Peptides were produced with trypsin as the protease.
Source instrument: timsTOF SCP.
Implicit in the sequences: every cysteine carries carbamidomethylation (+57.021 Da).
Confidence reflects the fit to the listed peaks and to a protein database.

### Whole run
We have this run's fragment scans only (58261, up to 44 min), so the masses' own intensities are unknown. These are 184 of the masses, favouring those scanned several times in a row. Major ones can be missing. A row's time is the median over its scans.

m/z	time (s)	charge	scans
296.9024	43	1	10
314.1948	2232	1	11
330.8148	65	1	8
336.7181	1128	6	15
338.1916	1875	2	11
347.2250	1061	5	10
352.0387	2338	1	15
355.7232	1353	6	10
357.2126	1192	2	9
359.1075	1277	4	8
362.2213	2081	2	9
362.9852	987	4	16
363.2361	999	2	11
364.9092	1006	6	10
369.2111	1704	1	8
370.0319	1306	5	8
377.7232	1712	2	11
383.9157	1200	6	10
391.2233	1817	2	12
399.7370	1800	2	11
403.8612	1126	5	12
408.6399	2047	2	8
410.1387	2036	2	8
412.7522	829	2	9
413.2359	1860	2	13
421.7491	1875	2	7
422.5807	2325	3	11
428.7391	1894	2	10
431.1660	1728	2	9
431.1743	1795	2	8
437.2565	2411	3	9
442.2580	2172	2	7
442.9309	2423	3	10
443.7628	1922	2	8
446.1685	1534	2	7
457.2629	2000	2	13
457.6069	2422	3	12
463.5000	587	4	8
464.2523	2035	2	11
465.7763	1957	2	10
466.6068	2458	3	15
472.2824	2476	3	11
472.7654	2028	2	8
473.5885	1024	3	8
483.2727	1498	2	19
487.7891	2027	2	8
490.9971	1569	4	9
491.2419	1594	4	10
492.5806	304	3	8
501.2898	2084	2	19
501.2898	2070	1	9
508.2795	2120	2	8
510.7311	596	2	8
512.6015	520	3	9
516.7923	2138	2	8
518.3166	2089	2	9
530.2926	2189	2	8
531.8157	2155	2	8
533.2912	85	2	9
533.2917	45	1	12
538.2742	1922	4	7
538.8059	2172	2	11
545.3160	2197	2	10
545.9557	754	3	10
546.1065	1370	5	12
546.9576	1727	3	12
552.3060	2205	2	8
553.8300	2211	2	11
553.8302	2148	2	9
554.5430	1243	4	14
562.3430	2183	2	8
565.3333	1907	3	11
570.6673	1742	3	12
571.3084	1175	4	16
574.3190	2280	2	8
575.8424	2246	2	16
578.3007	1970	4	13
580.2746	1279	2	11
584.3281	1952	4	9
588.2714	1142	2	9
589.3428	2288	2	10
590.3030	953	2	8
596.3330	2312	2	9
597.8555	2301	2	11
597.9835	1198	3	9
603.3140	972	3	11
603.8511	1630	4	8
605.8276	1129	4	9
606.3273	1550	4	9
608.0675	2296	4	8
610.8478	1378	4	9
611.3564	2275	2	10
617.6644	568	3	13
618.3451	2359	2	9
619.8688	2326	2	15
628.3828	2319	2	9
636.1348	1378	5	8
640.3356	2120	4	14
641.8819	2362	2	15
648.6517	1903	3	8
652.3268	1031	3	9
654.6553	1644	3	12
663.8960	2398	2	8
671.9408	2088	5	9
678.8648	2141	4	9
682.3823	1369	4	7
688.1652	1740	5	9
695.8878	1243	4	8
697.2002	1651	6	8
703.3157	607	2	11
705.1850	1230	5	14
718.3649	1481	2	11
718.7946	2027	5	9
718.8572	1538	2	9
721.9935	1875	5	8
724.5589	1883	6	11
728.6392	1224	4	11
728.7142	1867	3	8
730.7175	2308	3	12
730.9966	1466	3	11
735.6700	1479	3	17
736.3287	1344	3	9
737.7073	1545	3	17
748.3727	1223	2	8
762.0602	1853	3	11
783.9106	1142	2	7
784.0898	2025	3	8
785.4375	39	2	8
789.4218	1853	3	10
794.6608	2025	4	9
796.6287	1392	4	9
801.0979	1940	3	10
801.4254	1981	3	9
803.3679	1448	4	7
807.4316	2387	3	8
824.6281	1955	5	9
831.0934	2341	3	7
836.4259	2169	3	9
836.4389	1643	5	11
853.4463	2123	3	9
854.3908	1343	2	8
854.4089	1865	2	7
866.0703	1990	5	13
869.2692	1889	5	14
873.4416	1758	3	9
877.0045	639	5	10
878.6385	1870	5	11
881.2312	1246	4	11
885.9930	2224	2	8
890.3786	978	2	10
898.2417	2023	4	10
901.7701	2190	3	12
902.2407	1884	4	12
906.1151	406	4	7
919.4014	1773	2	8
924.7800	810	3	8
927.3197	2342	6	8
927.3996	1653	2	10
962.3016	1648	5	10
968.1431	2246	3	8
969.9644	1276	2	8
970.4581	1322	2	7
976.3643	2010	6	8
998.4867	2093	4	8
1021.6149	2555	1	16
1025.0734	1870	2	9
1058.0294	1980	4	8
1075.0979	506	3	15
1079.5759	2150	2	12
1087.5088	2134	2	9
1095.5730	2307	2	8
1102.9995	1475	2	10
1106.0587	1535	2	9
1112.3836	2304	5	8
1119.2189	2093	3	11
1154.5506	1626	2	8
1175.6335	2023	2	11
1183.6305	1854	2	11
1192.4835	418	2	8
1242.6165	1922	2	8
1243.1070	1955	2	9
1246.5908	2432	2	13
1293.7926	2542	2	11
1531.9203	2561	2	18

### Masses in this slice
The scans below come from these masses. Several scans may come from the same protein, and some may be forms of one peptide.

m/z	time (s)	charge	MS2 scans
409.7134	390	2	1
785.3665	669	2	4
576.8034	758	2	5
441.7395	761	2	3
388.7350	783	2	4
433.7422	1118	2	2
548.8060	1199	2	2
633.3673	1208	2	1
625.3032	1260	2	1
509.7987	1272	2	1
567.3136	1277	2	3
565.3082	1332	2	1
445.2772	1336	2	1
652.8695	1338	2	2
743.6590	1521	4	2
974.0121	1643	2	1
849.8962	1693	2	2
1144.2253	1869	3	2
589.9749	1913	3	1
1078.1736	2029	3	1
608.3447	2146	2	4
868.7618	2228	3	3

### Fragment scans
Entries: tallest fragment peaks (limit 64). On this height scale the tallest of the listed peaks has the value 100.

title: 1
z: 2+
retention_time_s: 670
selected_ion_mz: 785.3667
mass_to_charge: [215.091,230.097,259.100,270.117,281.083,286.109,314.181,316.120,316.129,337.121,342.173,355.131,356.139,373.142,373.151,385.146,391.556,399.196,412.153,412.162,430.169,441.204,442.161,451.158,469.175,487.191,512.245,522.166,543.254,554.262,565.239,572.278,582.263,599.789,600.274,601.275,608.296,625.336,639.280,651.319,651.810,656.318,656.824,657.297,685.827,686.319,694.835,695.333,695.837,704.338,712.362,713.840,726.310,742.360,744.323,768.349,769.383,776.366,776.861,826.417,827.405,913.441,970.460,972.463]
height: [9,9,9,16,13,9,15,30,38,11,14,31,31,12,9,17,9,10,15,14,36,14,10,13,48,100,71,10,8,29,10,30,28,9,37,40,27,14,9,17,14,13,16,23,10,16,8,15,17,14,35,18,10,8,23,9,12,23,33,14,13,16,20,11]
Matched peaks:
y4 512.245
y5 +I 625.336
y6 +S 712.362
y7 +N 826.417
y8 +S 913.441
y9 +G 970.460
y13 2+ 685.827
b6 600.274
b7 +G 657.297
b8 +S 744.323
y5-NH3 608.296
y6-NH3 695.333
b6-H2O 582.263
b7-H2O 639.280
b8-H2O 726.310
p-H2O 2+ 776.366
p-NH3 2+ 776.861
Hits:
#1 AQDADVGSNSISSYR - 90%

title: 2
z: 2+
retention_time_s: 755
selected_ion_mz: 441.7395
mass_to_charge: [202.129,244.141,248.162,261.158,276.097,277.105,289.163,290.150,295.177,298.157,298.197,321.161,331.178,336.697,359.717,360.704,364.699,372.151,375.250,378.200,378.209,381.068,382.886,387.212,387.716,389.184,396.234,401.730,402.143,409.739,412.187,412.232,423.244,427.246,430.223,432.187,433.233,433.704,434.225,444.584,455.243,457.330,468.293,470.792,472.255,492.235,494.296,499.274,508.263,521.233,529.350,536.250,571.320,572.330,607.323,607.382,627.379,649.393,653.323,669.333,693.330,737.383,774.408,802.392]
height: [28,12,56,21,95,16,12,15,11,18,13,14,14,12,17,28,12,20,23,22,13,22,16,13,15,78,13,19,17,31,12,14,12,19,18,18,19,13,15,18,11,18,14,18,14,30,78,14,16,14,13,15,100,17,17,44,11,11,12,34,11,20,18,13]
Matched peaks:
y2 +KT 248.162
y4 +FV 494.296
y5 +I 607.382
b2 +M[Oxidation]Q 276.097
b3 +I 389.184
b4 +F 536.250
y6-NH3 2+ 359.717
b4-CH4SO 472.255
b5-CH4SO 571.320
p-CH4SO 2+ 409.739
p-NH3 2+ 433.233
Hits:
#1 M[Oxidation]QIFVKT - 90%

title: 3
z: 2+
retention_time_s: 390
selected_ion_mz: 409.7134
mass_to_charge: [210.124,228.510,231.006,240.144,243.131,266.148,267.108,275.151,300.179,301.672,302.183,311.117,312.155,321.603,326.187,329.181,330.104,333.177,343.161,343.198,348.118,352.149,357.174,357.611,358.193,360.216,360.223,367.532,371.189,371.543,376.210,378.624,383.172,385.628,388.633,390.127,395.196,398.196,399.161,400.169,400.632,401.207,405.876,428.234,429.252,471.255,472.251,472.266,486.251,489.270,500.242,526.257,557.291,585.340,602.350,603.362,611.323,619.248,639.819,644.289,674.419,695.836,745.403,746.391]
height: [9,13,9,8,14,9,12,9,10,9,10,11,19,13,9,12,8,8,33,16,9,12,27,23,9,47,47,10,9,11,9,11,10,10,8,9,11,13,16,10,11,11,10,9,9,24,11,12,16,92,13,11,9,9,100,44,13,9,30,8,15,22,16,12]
Matched peaks:
y3 +NVK 360.223
y4 +E 489.270
y5 +I 602.350
y3-NH3 343.198
y4-H2O 471.255
b3-H2O 312.155
p-NH3 2+ 401.207
ENV internal 343.161
IEN internal 357.174
Hits:
#1 DTIENVK - 90%

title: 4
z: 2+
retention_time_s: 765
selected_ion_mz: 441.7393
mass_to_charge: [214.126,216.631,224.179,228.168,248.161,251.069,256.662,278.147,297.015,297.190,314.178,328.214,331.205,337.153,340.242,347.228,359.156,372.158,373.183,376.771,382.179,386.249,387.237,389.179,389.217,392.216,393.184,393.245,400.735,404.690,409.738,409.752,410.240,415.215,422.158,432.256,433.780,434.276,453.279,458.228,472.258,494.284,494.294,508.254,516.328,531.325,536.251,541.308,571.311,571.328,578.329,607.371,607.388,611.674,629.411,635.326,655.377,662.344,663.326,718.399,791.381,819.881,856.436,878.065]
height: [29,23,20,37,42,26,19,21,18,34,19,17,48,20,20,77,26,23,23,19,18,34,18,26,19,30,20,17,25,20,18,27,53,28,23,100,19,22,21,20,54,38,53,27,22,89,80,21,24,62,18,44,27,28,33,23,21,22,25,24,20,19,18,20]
Same precursor as scan 2 and at about the same time. Recurring here: that scan's b3, b4, y2, y4 and y5.
Matched peaks:
y2 +KT 248.161
y3 +V 347.228
y4 +F 494.294
y5 +I 607.388
b3 +M[Oxidation]QI 389.179
b4 +F 536.251
b5 +V 635.326
y6-NH3 718.399
b3-NH3 372.158
b4-CH4SO 472.258
Hits:
#1 M[Oxidation]QIFVKT - 95%

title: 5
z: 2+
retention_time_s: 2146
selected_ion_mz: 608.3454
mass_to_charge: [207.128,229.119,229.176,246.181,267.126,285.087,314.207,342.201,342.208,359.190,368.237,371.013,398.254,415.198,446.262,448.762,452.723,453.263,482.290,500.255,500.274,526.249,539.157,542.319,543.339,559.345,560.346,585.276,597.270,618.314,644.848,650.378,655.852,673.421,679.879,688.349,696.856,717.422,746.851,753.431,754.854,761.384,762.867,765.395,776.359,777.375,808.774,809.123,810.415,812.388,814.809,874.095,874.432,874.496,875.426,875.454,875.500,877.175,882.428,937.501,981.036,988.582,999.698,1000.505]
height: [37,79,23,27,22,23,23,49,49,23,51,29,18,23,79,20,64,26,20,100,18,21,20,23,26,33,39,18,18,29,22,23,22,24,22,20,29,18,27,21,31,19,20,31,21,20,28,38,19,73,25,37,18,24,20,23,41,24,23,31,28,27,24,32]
Matched peaks:
y3 +K[Acetyl]EK 446.262
y4 +I 559.345
y7 +DSI 874.496
b2 +EV 229.119
b3 +I 342.201
y4-NH3 542.319
b5-H2O 526.249
a3 314.207
Hits:
#1 EVIDSIIK[Acetyl]EK - 40%
#2 EVIDSIIKEK[Acetyl] - 10%
The site of the modification is ambiguous.

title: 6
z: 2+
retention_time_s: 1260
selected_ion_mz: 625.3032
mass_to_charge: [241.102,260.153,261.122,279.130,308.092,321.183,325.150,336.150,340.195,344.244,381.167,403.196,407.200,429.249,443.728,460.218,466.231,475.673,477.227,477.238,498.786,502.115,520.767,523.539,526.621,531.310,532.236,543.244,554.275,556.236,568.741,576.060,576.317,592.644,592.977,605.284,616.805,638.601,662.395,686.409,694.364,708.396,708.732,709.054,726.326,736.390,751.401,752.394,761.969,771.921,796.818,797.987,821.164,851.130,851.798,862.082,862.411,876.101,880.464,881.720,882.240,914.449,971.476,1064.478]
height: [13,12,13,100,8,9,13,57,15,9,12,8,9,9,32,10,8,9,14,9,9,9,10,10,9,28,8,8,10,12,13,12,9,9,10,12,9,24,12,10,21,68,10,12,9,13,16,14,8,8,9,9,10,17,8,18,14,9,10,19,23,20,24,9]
Matched peaks:
y2 +PY 279.130
y3 +G 336.150
y5 +GY 556.236
b5 531.310
b6 +Y 694.364
b7 +G 751.401
b8 +Y 914.449
b9 +G 971.476
y2-H2O 261.122
b9-H2O 2+ 477.238
Hits:
#1 IGRFGYGYGPY - 98%

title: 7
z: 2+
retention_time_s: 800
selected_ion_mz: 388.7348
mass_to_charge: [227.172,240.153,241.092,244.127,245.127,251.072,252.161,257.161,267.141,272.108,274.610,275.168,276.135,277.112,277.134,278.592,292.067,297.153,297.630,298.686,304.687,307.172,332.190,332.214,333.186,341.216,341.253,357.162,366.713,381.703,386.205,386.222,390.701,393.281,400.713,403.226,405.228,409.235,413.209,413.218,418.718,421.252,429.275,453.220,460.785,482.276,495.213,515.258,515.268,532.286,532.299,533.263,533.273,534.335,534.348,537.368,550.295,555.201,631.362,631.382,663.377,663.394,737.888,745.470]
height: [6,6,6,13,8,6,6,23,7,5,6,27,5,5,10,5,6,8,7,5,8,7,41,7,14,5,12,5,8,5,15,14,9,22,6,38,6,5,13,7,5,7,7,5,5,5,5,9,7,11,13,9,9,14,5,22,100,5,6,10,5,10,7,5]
Matched peaks:
y2 +KQ 275.168
y3 +G 332.190
y4 +A 403.226
y5 +F 550.295
y6 +I 663.377
b2 +LI 227.172
y4-NH3 386.205
y5-NH3 533.273
y5-NH3 2+ 267.141
Hits:
#1 LIFAGKQ - 99%

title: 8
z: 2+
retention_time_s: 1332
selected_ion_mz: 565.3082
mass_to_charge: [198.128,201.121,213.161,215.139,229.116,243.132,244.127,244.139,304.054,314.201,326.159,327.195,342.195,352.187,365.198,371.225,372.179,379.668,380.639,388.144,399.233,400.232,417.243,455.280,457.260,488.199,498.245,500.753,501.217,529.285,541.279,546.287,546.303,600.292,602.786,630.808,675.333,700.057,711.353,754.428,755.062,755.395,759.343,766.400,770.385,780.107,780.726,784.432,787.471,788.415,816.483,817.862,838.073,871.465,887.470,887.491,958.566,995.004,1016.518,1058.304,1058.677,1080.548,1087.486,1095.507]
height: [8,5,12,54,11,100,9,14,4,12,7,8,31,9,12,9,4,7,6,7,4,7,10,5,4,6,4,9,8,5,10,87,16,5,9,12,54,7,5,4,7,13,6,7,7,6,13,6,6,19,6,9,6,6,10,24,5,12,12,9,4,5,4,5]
Matched peaks:
y3 +ELR 417.243
y4 +E 546.287
y5 +E 675.333
y6 +L 788.415
y7 +V 887.491
y8 +E 1016.518
b2 +IE 243.132
b4 +VL 455.280
y3-H2O 399.233
a2 215.139
a3 314.201
EV-CO internal 201.121
VL internal 213.161
EV internal 229.116
LEEE internal 501.217
Hits:
#1 IEVLEEELR - 95%

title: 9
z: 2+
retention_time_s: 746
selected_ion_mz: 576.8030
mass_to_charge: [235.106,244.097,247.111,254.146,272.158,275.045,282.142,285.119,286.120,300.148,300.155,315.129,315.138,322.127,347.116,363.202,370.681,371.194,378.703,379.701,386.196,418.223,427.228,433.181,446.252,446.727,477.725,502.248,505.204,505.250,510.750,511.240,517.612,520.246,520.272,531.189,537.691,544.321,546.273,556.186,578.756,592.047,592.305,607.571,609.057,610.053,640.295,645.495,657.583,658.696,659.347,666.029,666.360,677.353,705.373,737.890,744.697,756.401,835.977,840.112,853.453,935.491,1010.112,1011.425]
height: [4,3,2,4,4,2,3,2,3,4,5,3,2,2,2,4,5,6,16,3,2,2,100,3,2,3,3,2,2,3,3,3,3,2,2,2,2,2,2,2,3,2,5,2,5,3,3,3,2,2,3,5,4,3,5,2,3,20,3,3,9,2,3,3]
Matched peaks:
y4 544.321
y5 +D 659.347
y6 +P 756.401
y6 2+ 378.703
y7 +P 853.453
y7 2+ 427.228
b3 +EGI 300.155
y7-H2O 2+ 418.223
b3-H2O 282.142
b9-H2O 2+ 502.248
a3 272.158
Hits:
#1 EGIPPDQQRL - 60%

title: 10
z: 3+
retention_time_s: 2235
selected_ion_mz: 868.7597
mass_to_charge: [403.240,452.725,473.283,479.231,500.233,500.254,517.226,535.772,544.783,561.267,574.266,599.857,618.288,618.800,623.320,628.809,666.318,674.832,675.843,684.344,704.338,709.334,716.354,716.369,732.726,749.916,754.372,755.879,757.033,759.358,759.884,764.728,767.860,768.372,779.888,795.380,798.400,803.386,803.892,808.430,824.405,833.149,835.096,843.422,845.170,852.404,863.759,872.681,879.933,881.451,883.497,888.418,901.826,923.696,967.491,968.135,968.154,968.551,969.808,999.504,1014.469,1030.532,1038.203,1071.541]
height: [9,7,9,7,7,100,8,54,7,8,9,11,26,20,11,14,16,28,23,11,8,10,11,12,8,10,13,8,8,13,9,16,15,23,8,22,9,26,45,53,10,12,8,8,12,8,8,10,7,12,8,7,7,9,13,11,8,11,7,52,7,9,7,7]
Matched peaks: -
Hits: no reliable match

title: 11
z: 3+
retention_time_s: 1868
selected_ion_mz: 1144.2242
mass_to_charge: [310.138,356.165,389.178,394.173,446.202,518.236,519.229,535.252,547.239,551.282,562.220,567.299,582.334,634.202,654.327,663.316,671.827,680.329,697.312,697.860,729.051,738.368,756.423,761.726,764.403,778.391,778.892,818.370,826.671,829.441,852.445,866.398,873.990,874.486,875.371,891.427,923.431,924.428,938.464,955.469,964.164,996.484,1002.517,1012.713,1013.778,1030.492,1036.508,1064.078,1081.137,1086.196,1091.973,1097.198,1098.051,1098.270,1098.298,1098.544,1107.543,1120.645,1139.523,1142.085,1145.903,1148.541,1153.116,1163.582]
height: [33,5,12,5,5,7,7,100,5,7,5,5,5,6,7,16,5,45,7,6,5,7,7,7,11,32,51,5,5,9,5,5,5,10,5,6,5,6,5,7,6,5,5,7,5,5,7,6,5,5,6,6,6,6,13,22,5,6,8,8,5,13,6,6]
Matched peaks:
y2 +YQ 310.138
y4 +PQ 535.252
y5 +Q 663.316
y7 +PY 923.431
y9 +PQ 1148.541
b12 2+ 680.329
b14 2+ +PV 778.391
b17 2+ +PEQ 955.469
GPYQ internal 446.202
PVPEQ internal 551.282
b14 2+ M+1 778.892
y7 M+1 924.428
Hits:
#1 IGRFGYGYGPYQPVPEQPLYPQPYQPQYQ - 90%

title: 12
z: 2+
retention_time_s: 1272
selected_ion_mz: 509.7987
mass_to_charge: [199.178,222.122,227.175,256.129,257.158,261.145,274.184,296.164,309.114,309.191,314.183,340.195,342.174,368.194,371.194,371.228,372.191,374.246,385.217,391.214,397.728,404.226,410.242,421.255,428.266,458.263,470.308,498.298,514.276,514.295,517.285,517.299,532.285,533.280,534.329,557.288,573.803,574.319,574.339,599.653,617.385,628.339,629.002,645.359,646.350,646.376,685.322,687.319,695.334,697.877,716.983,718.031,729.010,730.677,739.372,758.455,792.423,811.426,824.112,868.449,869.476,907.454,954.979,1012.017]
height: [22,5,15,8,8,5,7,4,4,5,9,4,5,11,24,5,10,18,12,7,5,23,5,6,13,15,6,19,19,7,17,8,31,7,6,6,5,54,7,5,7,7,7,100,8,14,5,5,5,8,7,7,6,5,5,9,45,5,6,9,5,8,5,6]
Compared with scan 7, the neutral mass is about 242.13 Da heavier. Recurring here: scan 7's b2. Moved by the same mass: that scan's y2 to 517.299 (y4 here), y3 to 574.319 (y5 here), y4 to 645.359 (y6 here), y5 to 792.423 (y7 here).
Matched peaks:
y2 +LE 261.145
y4 +KQ 517.299
y5 +G 574.319
y6 +A 645.359
y7 +F 792.423
b2 +LI 227.175
b3 +F 374.246
b7 758.455
y3-H2O 371.194
y5-NH3 557.288
y6-NH3 628.339
y6-H2O 2+ 314.183
a2 199.178
AGKQ internal 385.217
Hits:
#1 LIFAGKQLE - 99%

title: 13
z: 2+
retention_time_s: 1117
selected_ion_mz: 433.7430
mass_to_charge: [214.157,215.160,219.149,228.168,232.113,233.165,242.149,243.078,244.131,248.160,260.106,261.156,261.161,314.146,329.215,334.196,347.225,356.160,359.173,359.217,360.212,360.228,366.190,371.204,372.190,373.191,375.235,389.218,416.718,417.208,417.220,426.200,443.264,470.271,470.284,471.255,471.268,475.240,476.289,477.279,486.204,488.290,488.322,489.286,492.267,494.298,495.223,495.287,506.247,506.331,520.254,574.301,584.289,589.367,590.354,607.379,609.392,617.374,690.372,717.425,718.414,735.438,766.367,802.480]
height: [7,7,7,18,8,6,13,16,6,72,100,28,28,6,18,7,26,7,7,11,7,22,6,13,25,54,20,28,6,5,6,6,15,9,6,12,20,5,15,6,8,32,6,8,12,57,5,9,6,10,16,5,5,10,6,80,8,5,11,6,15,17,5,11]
Relative to scan 4, this peptide measures about 15.99 Da lighter. The peaks in common include that scan's y2, y3, y4 and y5. Shifted by that mass: scan 4's b3 to 373.191, b4 to 520.254.
Matched peaks:
y2 +KT 248.160
y3 +V 347.225
y4 +F 494.298
y5 +I 607.379
y6 +Q 735.438
b2 +MQ 260.106
b3 +I 373.191
b4 +F 520.254
y3-H2O 329.215
y4-H2O 476.289
y4-NH3 477.279
y5-H2O 589.367
y5-NH3 590.354
y6-H2O 717.425
y6-NH3 718.414
y6-H2O 2+ 359.217
b2-NH3 243.078
b3-NH3 356.160
a2 232.113
QI-CO internal 214.157
VK internal 228.168
IF-CO internal 233.165
QI internal 242.149
IF internal 261.161
IFV internal 360.228
FVK internal 375.235
QIF internal 389.218
IFVK internal 488.322
Hits:
#1 MQIFVKT - 99%

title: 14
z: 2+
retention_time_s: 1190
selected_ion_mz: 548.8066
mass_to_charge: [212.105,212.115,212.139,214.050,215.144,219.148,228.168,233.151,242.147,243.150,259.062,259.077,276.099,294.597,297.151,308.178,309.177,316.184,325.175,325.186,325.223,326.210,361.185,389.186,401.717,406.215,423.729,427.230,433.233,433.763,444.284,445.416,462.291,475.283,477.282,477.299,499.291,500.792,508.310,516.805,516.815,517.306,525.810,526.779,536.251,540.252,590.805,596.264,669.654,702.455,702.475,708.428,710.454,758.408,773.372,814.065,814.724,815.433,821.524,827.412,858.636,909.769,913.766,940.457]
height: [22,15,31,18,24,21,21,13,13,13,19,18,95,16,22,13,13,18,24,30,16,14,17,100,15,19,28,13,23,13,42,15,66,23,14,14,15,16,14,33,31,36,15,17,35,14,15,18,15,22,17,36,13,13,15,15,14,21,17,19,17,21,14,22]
Compared with scan 2, this peptide measures about 214.13 Da heavier. Shared peaks include scan 2's b2, b3 and b4. Shifted by that mass: scan 2's y2 to 462.291 (y4 here), y4 to 708.428 (y6 here), y5 to 821.524 (y7 here).
Matched peaks:
y2 +LT 233.151
y4 +KT 462.291
y6 +FV 708.428
y7 +I 821.524
y8 2+ +Q 475.283
b2 +M[Oxidation]Q 276.099
b3 +I 389.186
b4 +F 536.251
y3-H2O 316.184
y4-H2O 444.284
b2-NH3 259.077
b3-CH4SO 325.186
b7-H2O 2+ 423.729
a3 361.185
p-CH4SO 2+ 516.805
p-CH4SO 2+ M+1 517.306
Hits:
#1 M[Oxidation]QIFVKTLT - 99%

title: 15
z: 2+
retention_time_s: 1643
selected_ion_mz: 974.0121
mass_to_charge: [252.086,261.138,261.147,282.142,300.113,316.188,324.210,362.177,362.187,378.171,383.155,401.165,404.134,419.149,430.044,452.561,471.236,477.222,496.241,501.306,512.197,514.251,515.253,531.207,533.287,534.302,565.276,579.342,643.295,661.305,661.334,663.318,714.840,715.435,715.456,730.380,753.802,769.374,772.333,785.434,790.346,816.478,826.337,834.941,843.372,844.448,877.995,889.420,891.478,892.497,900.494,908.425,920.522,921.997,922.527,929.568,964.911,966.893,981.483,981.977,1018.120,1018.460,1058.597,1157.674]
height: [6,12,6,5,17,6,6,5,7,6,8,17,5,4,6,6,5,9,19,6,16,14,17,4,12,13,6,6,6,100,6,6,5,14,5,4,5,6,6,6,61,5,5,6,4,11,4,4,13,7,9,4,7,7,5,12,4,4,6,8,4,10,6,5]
Matched peaks:
y2 +IE 261.147
y3 +T 362.187
y4 +D 477.222
y6 +PS 661.305
y7 +E 790.346
y8 +V 889.420
y9 +E 1018.460
b3 +TLT 316.188
b5 +GK 501.306
b7 +TI 715.435
b8 +T 816.478
b9 +L 929.568
b10 +E 1058.597
b11 +V 1157.674
b11 2+ 579.342
b17 2+ 900.494
y6-H2O 643.295
y7-H2O 772.333
b16-H2O 2+ 834.941
b17-H2O 2+ 891.478
PSDT internal 401.165
PSDTI internal 514.251
Hits:
#1 TLTGKTITLEVEPSDTIE - 99%

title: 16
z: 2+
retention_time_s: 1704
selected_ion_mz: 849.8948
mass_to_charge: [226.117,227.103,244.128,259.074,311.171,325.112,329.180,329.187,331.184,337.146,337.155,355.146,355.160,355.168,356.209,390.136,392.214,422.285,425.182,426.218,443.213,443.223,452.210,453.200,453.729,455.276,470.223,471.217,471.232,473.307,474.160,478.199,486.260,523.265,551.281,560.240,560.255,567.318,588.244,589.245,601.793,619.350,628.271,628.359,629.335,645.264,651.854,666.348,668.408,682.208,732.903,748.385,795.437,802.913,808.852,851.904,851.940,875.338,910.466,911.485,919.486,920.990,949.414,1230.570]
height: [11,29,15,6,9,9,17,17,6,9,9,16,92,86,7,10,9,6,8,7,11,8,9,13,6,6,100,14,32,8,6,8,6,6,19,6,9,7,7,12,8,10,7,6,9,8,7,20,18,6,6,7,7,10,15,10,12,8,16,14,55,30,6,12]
Matched peaks:
y2 +QP 244.128
y4 +PE 470.223
y6 +PV 666.348
b4 425.182
b5 +Y 588.244
b6 +G 645.264
y2-H2O 226.117
y2-NH3 227.103
y3-H2O 355.160
y4-H2O 452.210
y4-NH3 453.200
y5-H2O 551.281
Hits:
#1 FGYGYGPYQPVPEQP - 90%

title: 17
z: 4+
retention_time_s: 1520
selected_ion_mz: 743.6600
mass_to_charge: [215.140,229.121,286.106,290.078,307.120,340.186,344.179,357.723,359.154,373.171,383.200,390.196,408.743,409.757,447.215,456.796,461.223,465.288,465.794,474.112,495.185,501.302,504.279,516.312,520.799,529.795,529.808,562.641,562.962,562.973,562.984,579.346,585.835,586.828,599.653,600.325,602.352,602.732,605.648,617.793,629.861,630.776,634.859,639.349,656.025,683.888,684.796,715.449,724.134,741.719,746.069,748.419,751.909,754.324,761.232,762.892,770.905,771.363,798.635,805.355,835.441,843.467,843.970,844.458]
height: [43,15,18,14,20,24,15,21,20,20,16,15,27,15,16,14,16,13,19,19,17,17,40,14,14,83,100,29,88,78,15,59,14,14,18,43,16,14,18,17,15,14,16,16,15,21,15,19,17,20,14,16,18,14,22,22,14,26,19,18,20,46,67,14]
Matched peaks:
y3 +QDK 390.196
y10 2+ 586.828
y15 2+ 843.467
y15 3+ 562.641
y16 3+ +E 605.648
b2 +TL 215.140
b5 +TGK 501.302
b6 +T 602.352
b8 2+ +IT 408.743
b9 2+ +L 465.288
b10 2+ +E 529.808
b11 2+ +V 579.346
y3-NH3 373.171
b10-H2O 2+ 520.799
b12-H2O 2+ 634.859
b13-NH3 2+ 683.888
b16-NH3 2+ 835.441
TLE internal 344.179
y15 2+ M+1 843.970
Hits:
#1 TLTGKTITLEVEPSDTIENVKAKIQDK - 90%

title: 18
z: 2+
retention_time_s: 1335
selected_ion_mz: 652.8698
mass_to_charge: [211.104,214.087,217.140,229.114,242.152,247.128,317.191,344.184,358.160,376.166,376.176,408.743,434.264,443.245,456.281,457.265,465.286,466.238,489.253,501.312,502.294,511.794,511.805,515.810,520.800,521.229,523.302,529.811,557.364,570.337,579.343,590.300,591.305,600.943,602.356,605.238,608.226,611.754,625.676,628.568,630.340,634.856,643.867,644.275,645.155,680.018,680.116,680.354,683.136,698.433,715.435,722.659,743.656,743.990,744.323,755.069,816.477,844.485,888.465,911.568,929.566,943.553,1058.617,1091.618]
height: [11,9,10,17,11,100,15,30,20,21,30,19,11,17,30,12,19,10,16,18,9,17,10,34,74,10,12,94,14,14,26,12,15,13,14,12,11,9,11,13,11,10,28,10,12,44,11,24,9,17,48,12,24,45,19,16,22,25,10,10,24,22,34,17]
Compared with scan 15, this peptide measures about 642.28 Da lighter. Recurring here: that scan's b5, b7, b8, b9, b10 and b11 2+. Shifted by that mass: that scan's y8 to 247.128 (y2 here), y9 to 376.176 (y3 here).
Matched peaks:
y2 +VE 247.128
y3 +E 376.176
y4 +L 489.253
y5 +T 590.300
b5 501.312
b6 +T 602.356
b7 +I 715.435
b8 +T 816.477
b8 2+ 408.743
b9 +L 929.566
b9 2+ 465.286
b10 +E 1058.617
b10 2+ 529.811
b11 2+ +V 579.343
y3-H2O 358.160
b9-H2O 911.568
b9-H2O 2+ 456.281
b10-H2O 2+ 520.800
b11-H2O 2+ 570.337
p-H2O 2+ 643.867
TLE internal 344.184
ITLE internal 457.265
Hits:
#1 TLTGKTITLEVE - 99%

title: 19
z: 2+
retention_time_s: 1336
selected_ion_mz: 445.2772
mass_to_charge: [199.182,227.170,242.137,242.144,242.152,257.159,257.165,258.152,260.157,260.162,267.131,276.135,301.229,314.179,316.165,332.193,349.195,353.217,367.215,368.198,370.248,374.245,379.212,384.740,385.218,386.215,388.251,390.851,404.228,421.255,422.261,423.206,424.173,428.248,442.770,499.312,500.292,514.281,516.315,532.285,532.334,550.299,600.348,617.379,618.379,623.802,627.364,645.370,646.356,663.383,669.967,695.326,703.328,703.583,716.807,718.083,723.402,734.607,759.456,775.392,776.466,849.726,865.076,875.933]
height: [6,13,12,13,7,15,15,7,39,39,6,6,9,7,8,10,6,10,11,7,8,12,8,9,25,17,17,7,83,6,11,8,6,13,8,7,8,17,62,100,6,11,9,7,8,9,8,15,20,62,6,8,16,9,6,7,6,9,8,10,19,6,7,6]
Compared with scan 7, the neutral mass is about 113.08 Da heavier. Shifted by that mass: scan 7's y2 to 388.251 (y3 here), y4 to 516.315 (y5 here), y5 to 663.383 (y6 here), y6 to 776.466 (y7 here).
Matched peaks:
y2 +QL 260.162
y3 +K 388.251
y5 +AG 516.315
y6 +F 663.383
y6 2+ 332.193
y7 +I 776.466
b3 +LIF 374.245
y2-H2O 242.152
y3-H2O 370.248
y4-NH3 428.248
y6-NH3 646.356
a2 199.182
AGK internal 257.159
FAG internal 276.135
AGKQ internal 385.218
FAGK internal 404.228
Hits:
#1 LIFAGKQL - 98%

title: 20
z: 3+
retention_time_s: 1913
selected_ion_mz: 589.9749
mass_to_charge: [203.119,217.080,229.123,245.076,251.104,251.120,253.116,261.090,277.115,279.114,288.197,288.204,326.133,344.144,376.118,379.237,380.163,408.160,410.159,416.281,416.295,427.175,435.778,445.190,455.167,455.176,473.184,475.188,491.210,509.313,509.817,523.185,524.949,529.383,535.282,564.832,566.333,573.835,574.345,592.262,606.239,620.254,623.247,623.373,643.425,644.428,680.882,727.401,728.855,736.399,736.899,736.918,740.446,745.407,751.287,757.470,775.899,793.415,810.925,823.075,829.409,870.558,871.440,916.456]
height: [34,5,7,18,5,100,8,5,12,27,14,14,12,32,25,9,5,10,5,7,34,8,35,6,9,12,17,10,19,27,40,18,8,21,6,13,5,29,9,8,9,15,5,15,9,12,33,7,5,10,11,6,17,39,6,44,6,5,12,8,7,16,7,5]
Matched peaks: -
Hits: no confident match

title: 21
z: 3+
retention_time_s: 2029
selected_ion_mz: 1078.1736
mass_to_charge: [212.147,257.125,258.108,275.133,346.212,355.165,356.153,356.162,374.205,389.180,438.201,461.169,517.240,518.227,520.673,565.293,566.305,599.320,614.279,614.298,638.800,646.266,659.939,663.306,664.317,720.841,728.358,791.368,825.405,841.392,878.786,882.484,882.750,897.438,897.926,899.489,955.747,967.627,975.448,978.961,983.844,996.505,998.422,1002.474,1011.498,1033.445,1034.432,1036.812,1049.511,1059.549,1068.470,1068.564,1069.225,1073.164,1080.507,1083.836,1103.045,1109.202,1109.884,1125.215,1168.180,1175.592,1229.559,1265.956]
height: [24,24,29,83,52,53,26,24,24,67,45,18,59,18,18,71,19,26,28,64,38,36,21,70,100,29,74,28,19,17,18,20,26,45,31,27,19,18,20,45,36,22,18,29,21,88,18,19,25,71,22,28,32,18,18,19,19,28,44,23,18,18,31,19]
Matched peaks:
y2 +QQ 275.133
y3 +Y 438.201
y5 +PQ 663.306
y6 +Q 791.368
b9 1033.445
b11 +PV 1229.559
y2-H2O 257.125
y2-NH3 258.108
Hits:
#1 FGYGYGPYQPVPEQPLYPQPYQPQYQQ - 60%

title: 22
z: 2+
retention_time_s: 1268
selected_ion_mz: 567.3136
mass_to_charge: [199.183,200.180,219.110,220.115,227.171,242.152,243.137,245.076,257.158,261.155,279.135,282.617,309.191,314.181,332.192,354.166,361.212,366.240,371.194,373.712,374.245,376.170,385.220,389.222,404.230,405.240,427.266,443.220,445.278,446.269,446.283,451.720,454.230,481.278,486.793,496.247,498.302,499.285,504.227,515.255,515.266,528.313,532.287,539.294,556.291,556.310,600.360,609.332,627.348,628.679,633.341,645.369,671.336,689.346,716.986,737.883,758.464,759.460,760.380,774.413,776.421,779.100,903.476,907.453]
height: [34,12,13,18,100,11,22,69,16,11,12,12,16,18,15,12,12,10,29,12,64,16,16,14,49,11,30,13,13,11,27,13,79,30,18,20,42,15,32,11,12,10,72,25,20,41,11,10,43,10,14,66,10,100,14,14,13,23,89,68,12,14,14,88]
Against scan 12, this peptide measures about 115.03 Da heavier. Shared peaks include that scan's b2, b3 and b7. Moved by the same mass: scan 12's y2 to 376.170 (y3 here), y5 to 689.346 (y6 here), y6 to 760.380 (y7 here), y7 to 907.453 (y8 here).
Matched peaks:
y3 +LED 376.170
y4 +Q 504.227
y6 +GK 689.346
y7 +A 760.380
y8 +F 907.453
y8 2+ 454.230
b2 +LI 227.171
b3 +F 374.245
b4 +A 445.278
b7 +GKQ 758.464
y2-H2O 245.076
y6-H2O 671.336
b4-H2O 427.266
a2 199.183
QL internal 242.152
KQ internal 257.158
GKQ internal 314.181
QLE internal 371.194
AGKQ internal 385.220
FAGK internal 404.230
KQLE internal 499.285
Hits:
#1 LIFAGKQLED - 98%

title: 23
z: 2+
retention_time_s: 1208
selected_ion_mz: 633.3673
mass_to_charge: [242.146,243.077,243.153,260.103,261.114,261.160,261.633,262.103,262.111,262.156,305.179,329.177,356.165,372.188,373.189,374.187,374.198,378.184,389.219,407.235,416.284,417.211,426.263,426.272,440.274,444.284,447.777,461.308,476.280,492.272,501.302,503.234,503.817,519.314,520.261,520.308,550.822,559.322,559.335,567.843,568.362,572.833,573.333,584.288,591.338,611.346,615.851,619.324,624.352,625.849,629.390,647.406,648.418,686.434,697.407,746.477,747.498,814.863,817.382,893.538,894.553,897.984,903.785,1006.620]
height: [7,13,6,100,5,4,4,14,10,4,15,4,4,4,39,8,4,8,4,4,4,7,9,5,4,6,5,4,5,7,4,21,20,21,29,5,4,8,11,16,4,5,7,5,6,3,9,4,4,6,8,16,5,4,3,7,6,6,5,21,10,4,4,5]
Against scan 13, the neutral mass is about 399.25 Da heavier. Recurring here: scan 13's b2, b3 and b4. Shifted by that mass: that scan's y2 to 647.406 (y6 here), y3 to 746.477 (y7 here), y4 to 893.538 (y8 here), y5 to 1006.620 (y9 here).
Matched peaks:
y3 +TGK 305.179
y5 +TL 519.314
y6 +K 647.406
y7 +V 746.477
y8 +F 893.538
y9 +I 1006.620
y9 2+ 503.817
y10 2+ +Q 567.843
b2 +MQ 260.103
b3 +I 373.189
b4 +F 520.261
b5 +V 619.324
y5-H2O 501.302
y6-H2O 629.390
y10-NH3 2+ 559.335
b2-NH3 243.077
b3-NH3 356.165
b4-NH3 503.234
p-H2O 2+ 624.352
IF internal 261.160
QIF internal 389.219
Hits:
#1 MQIFVKTLTGK - 99%

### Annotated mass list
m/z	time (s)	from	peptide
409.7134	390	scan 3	DTIENVK
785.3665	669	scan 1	AQDADVGSNSISSYR
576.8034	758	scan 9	EGIPPDQQRL (uncertain)
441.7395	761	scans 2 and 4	M[Oxidation]QIFVKT
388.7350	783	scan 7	LIFAGKQ
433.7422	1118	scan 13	MQIFVKT
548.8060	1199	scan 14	M[Oxidation]QIFVKTLT
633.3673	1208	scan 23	MQIFVKTLTGK
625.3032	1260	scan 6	IGRFGYGYGPY
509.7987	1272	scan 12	LIFAGKQLE
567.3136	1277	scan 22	LIFAGKQLED
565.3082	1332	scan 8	IEVLEEELR
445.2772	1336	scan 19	LIFAGKQL
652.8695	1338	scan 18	TLTGKTITLEVE
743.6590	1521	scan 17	TLTGKTITLEVEPSDTIENVKAKIQDK
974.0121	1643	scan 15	TLTGKTITLEVEPSDTIE
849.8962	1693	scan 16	FGYGYGPYQPVPEQP
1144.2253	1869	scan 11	IGRFGYGYGPYQPVPEQPLYPQPYQPQYQ
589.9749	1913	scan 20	unassigned
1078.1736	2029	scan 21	FGYGYGPYQPVPEQPLYPQPYQPQYQQ (uncertain)
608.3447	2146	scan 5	EVIDSIIK[Acetyl]EK (only a guess)
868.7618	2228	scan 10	unassigned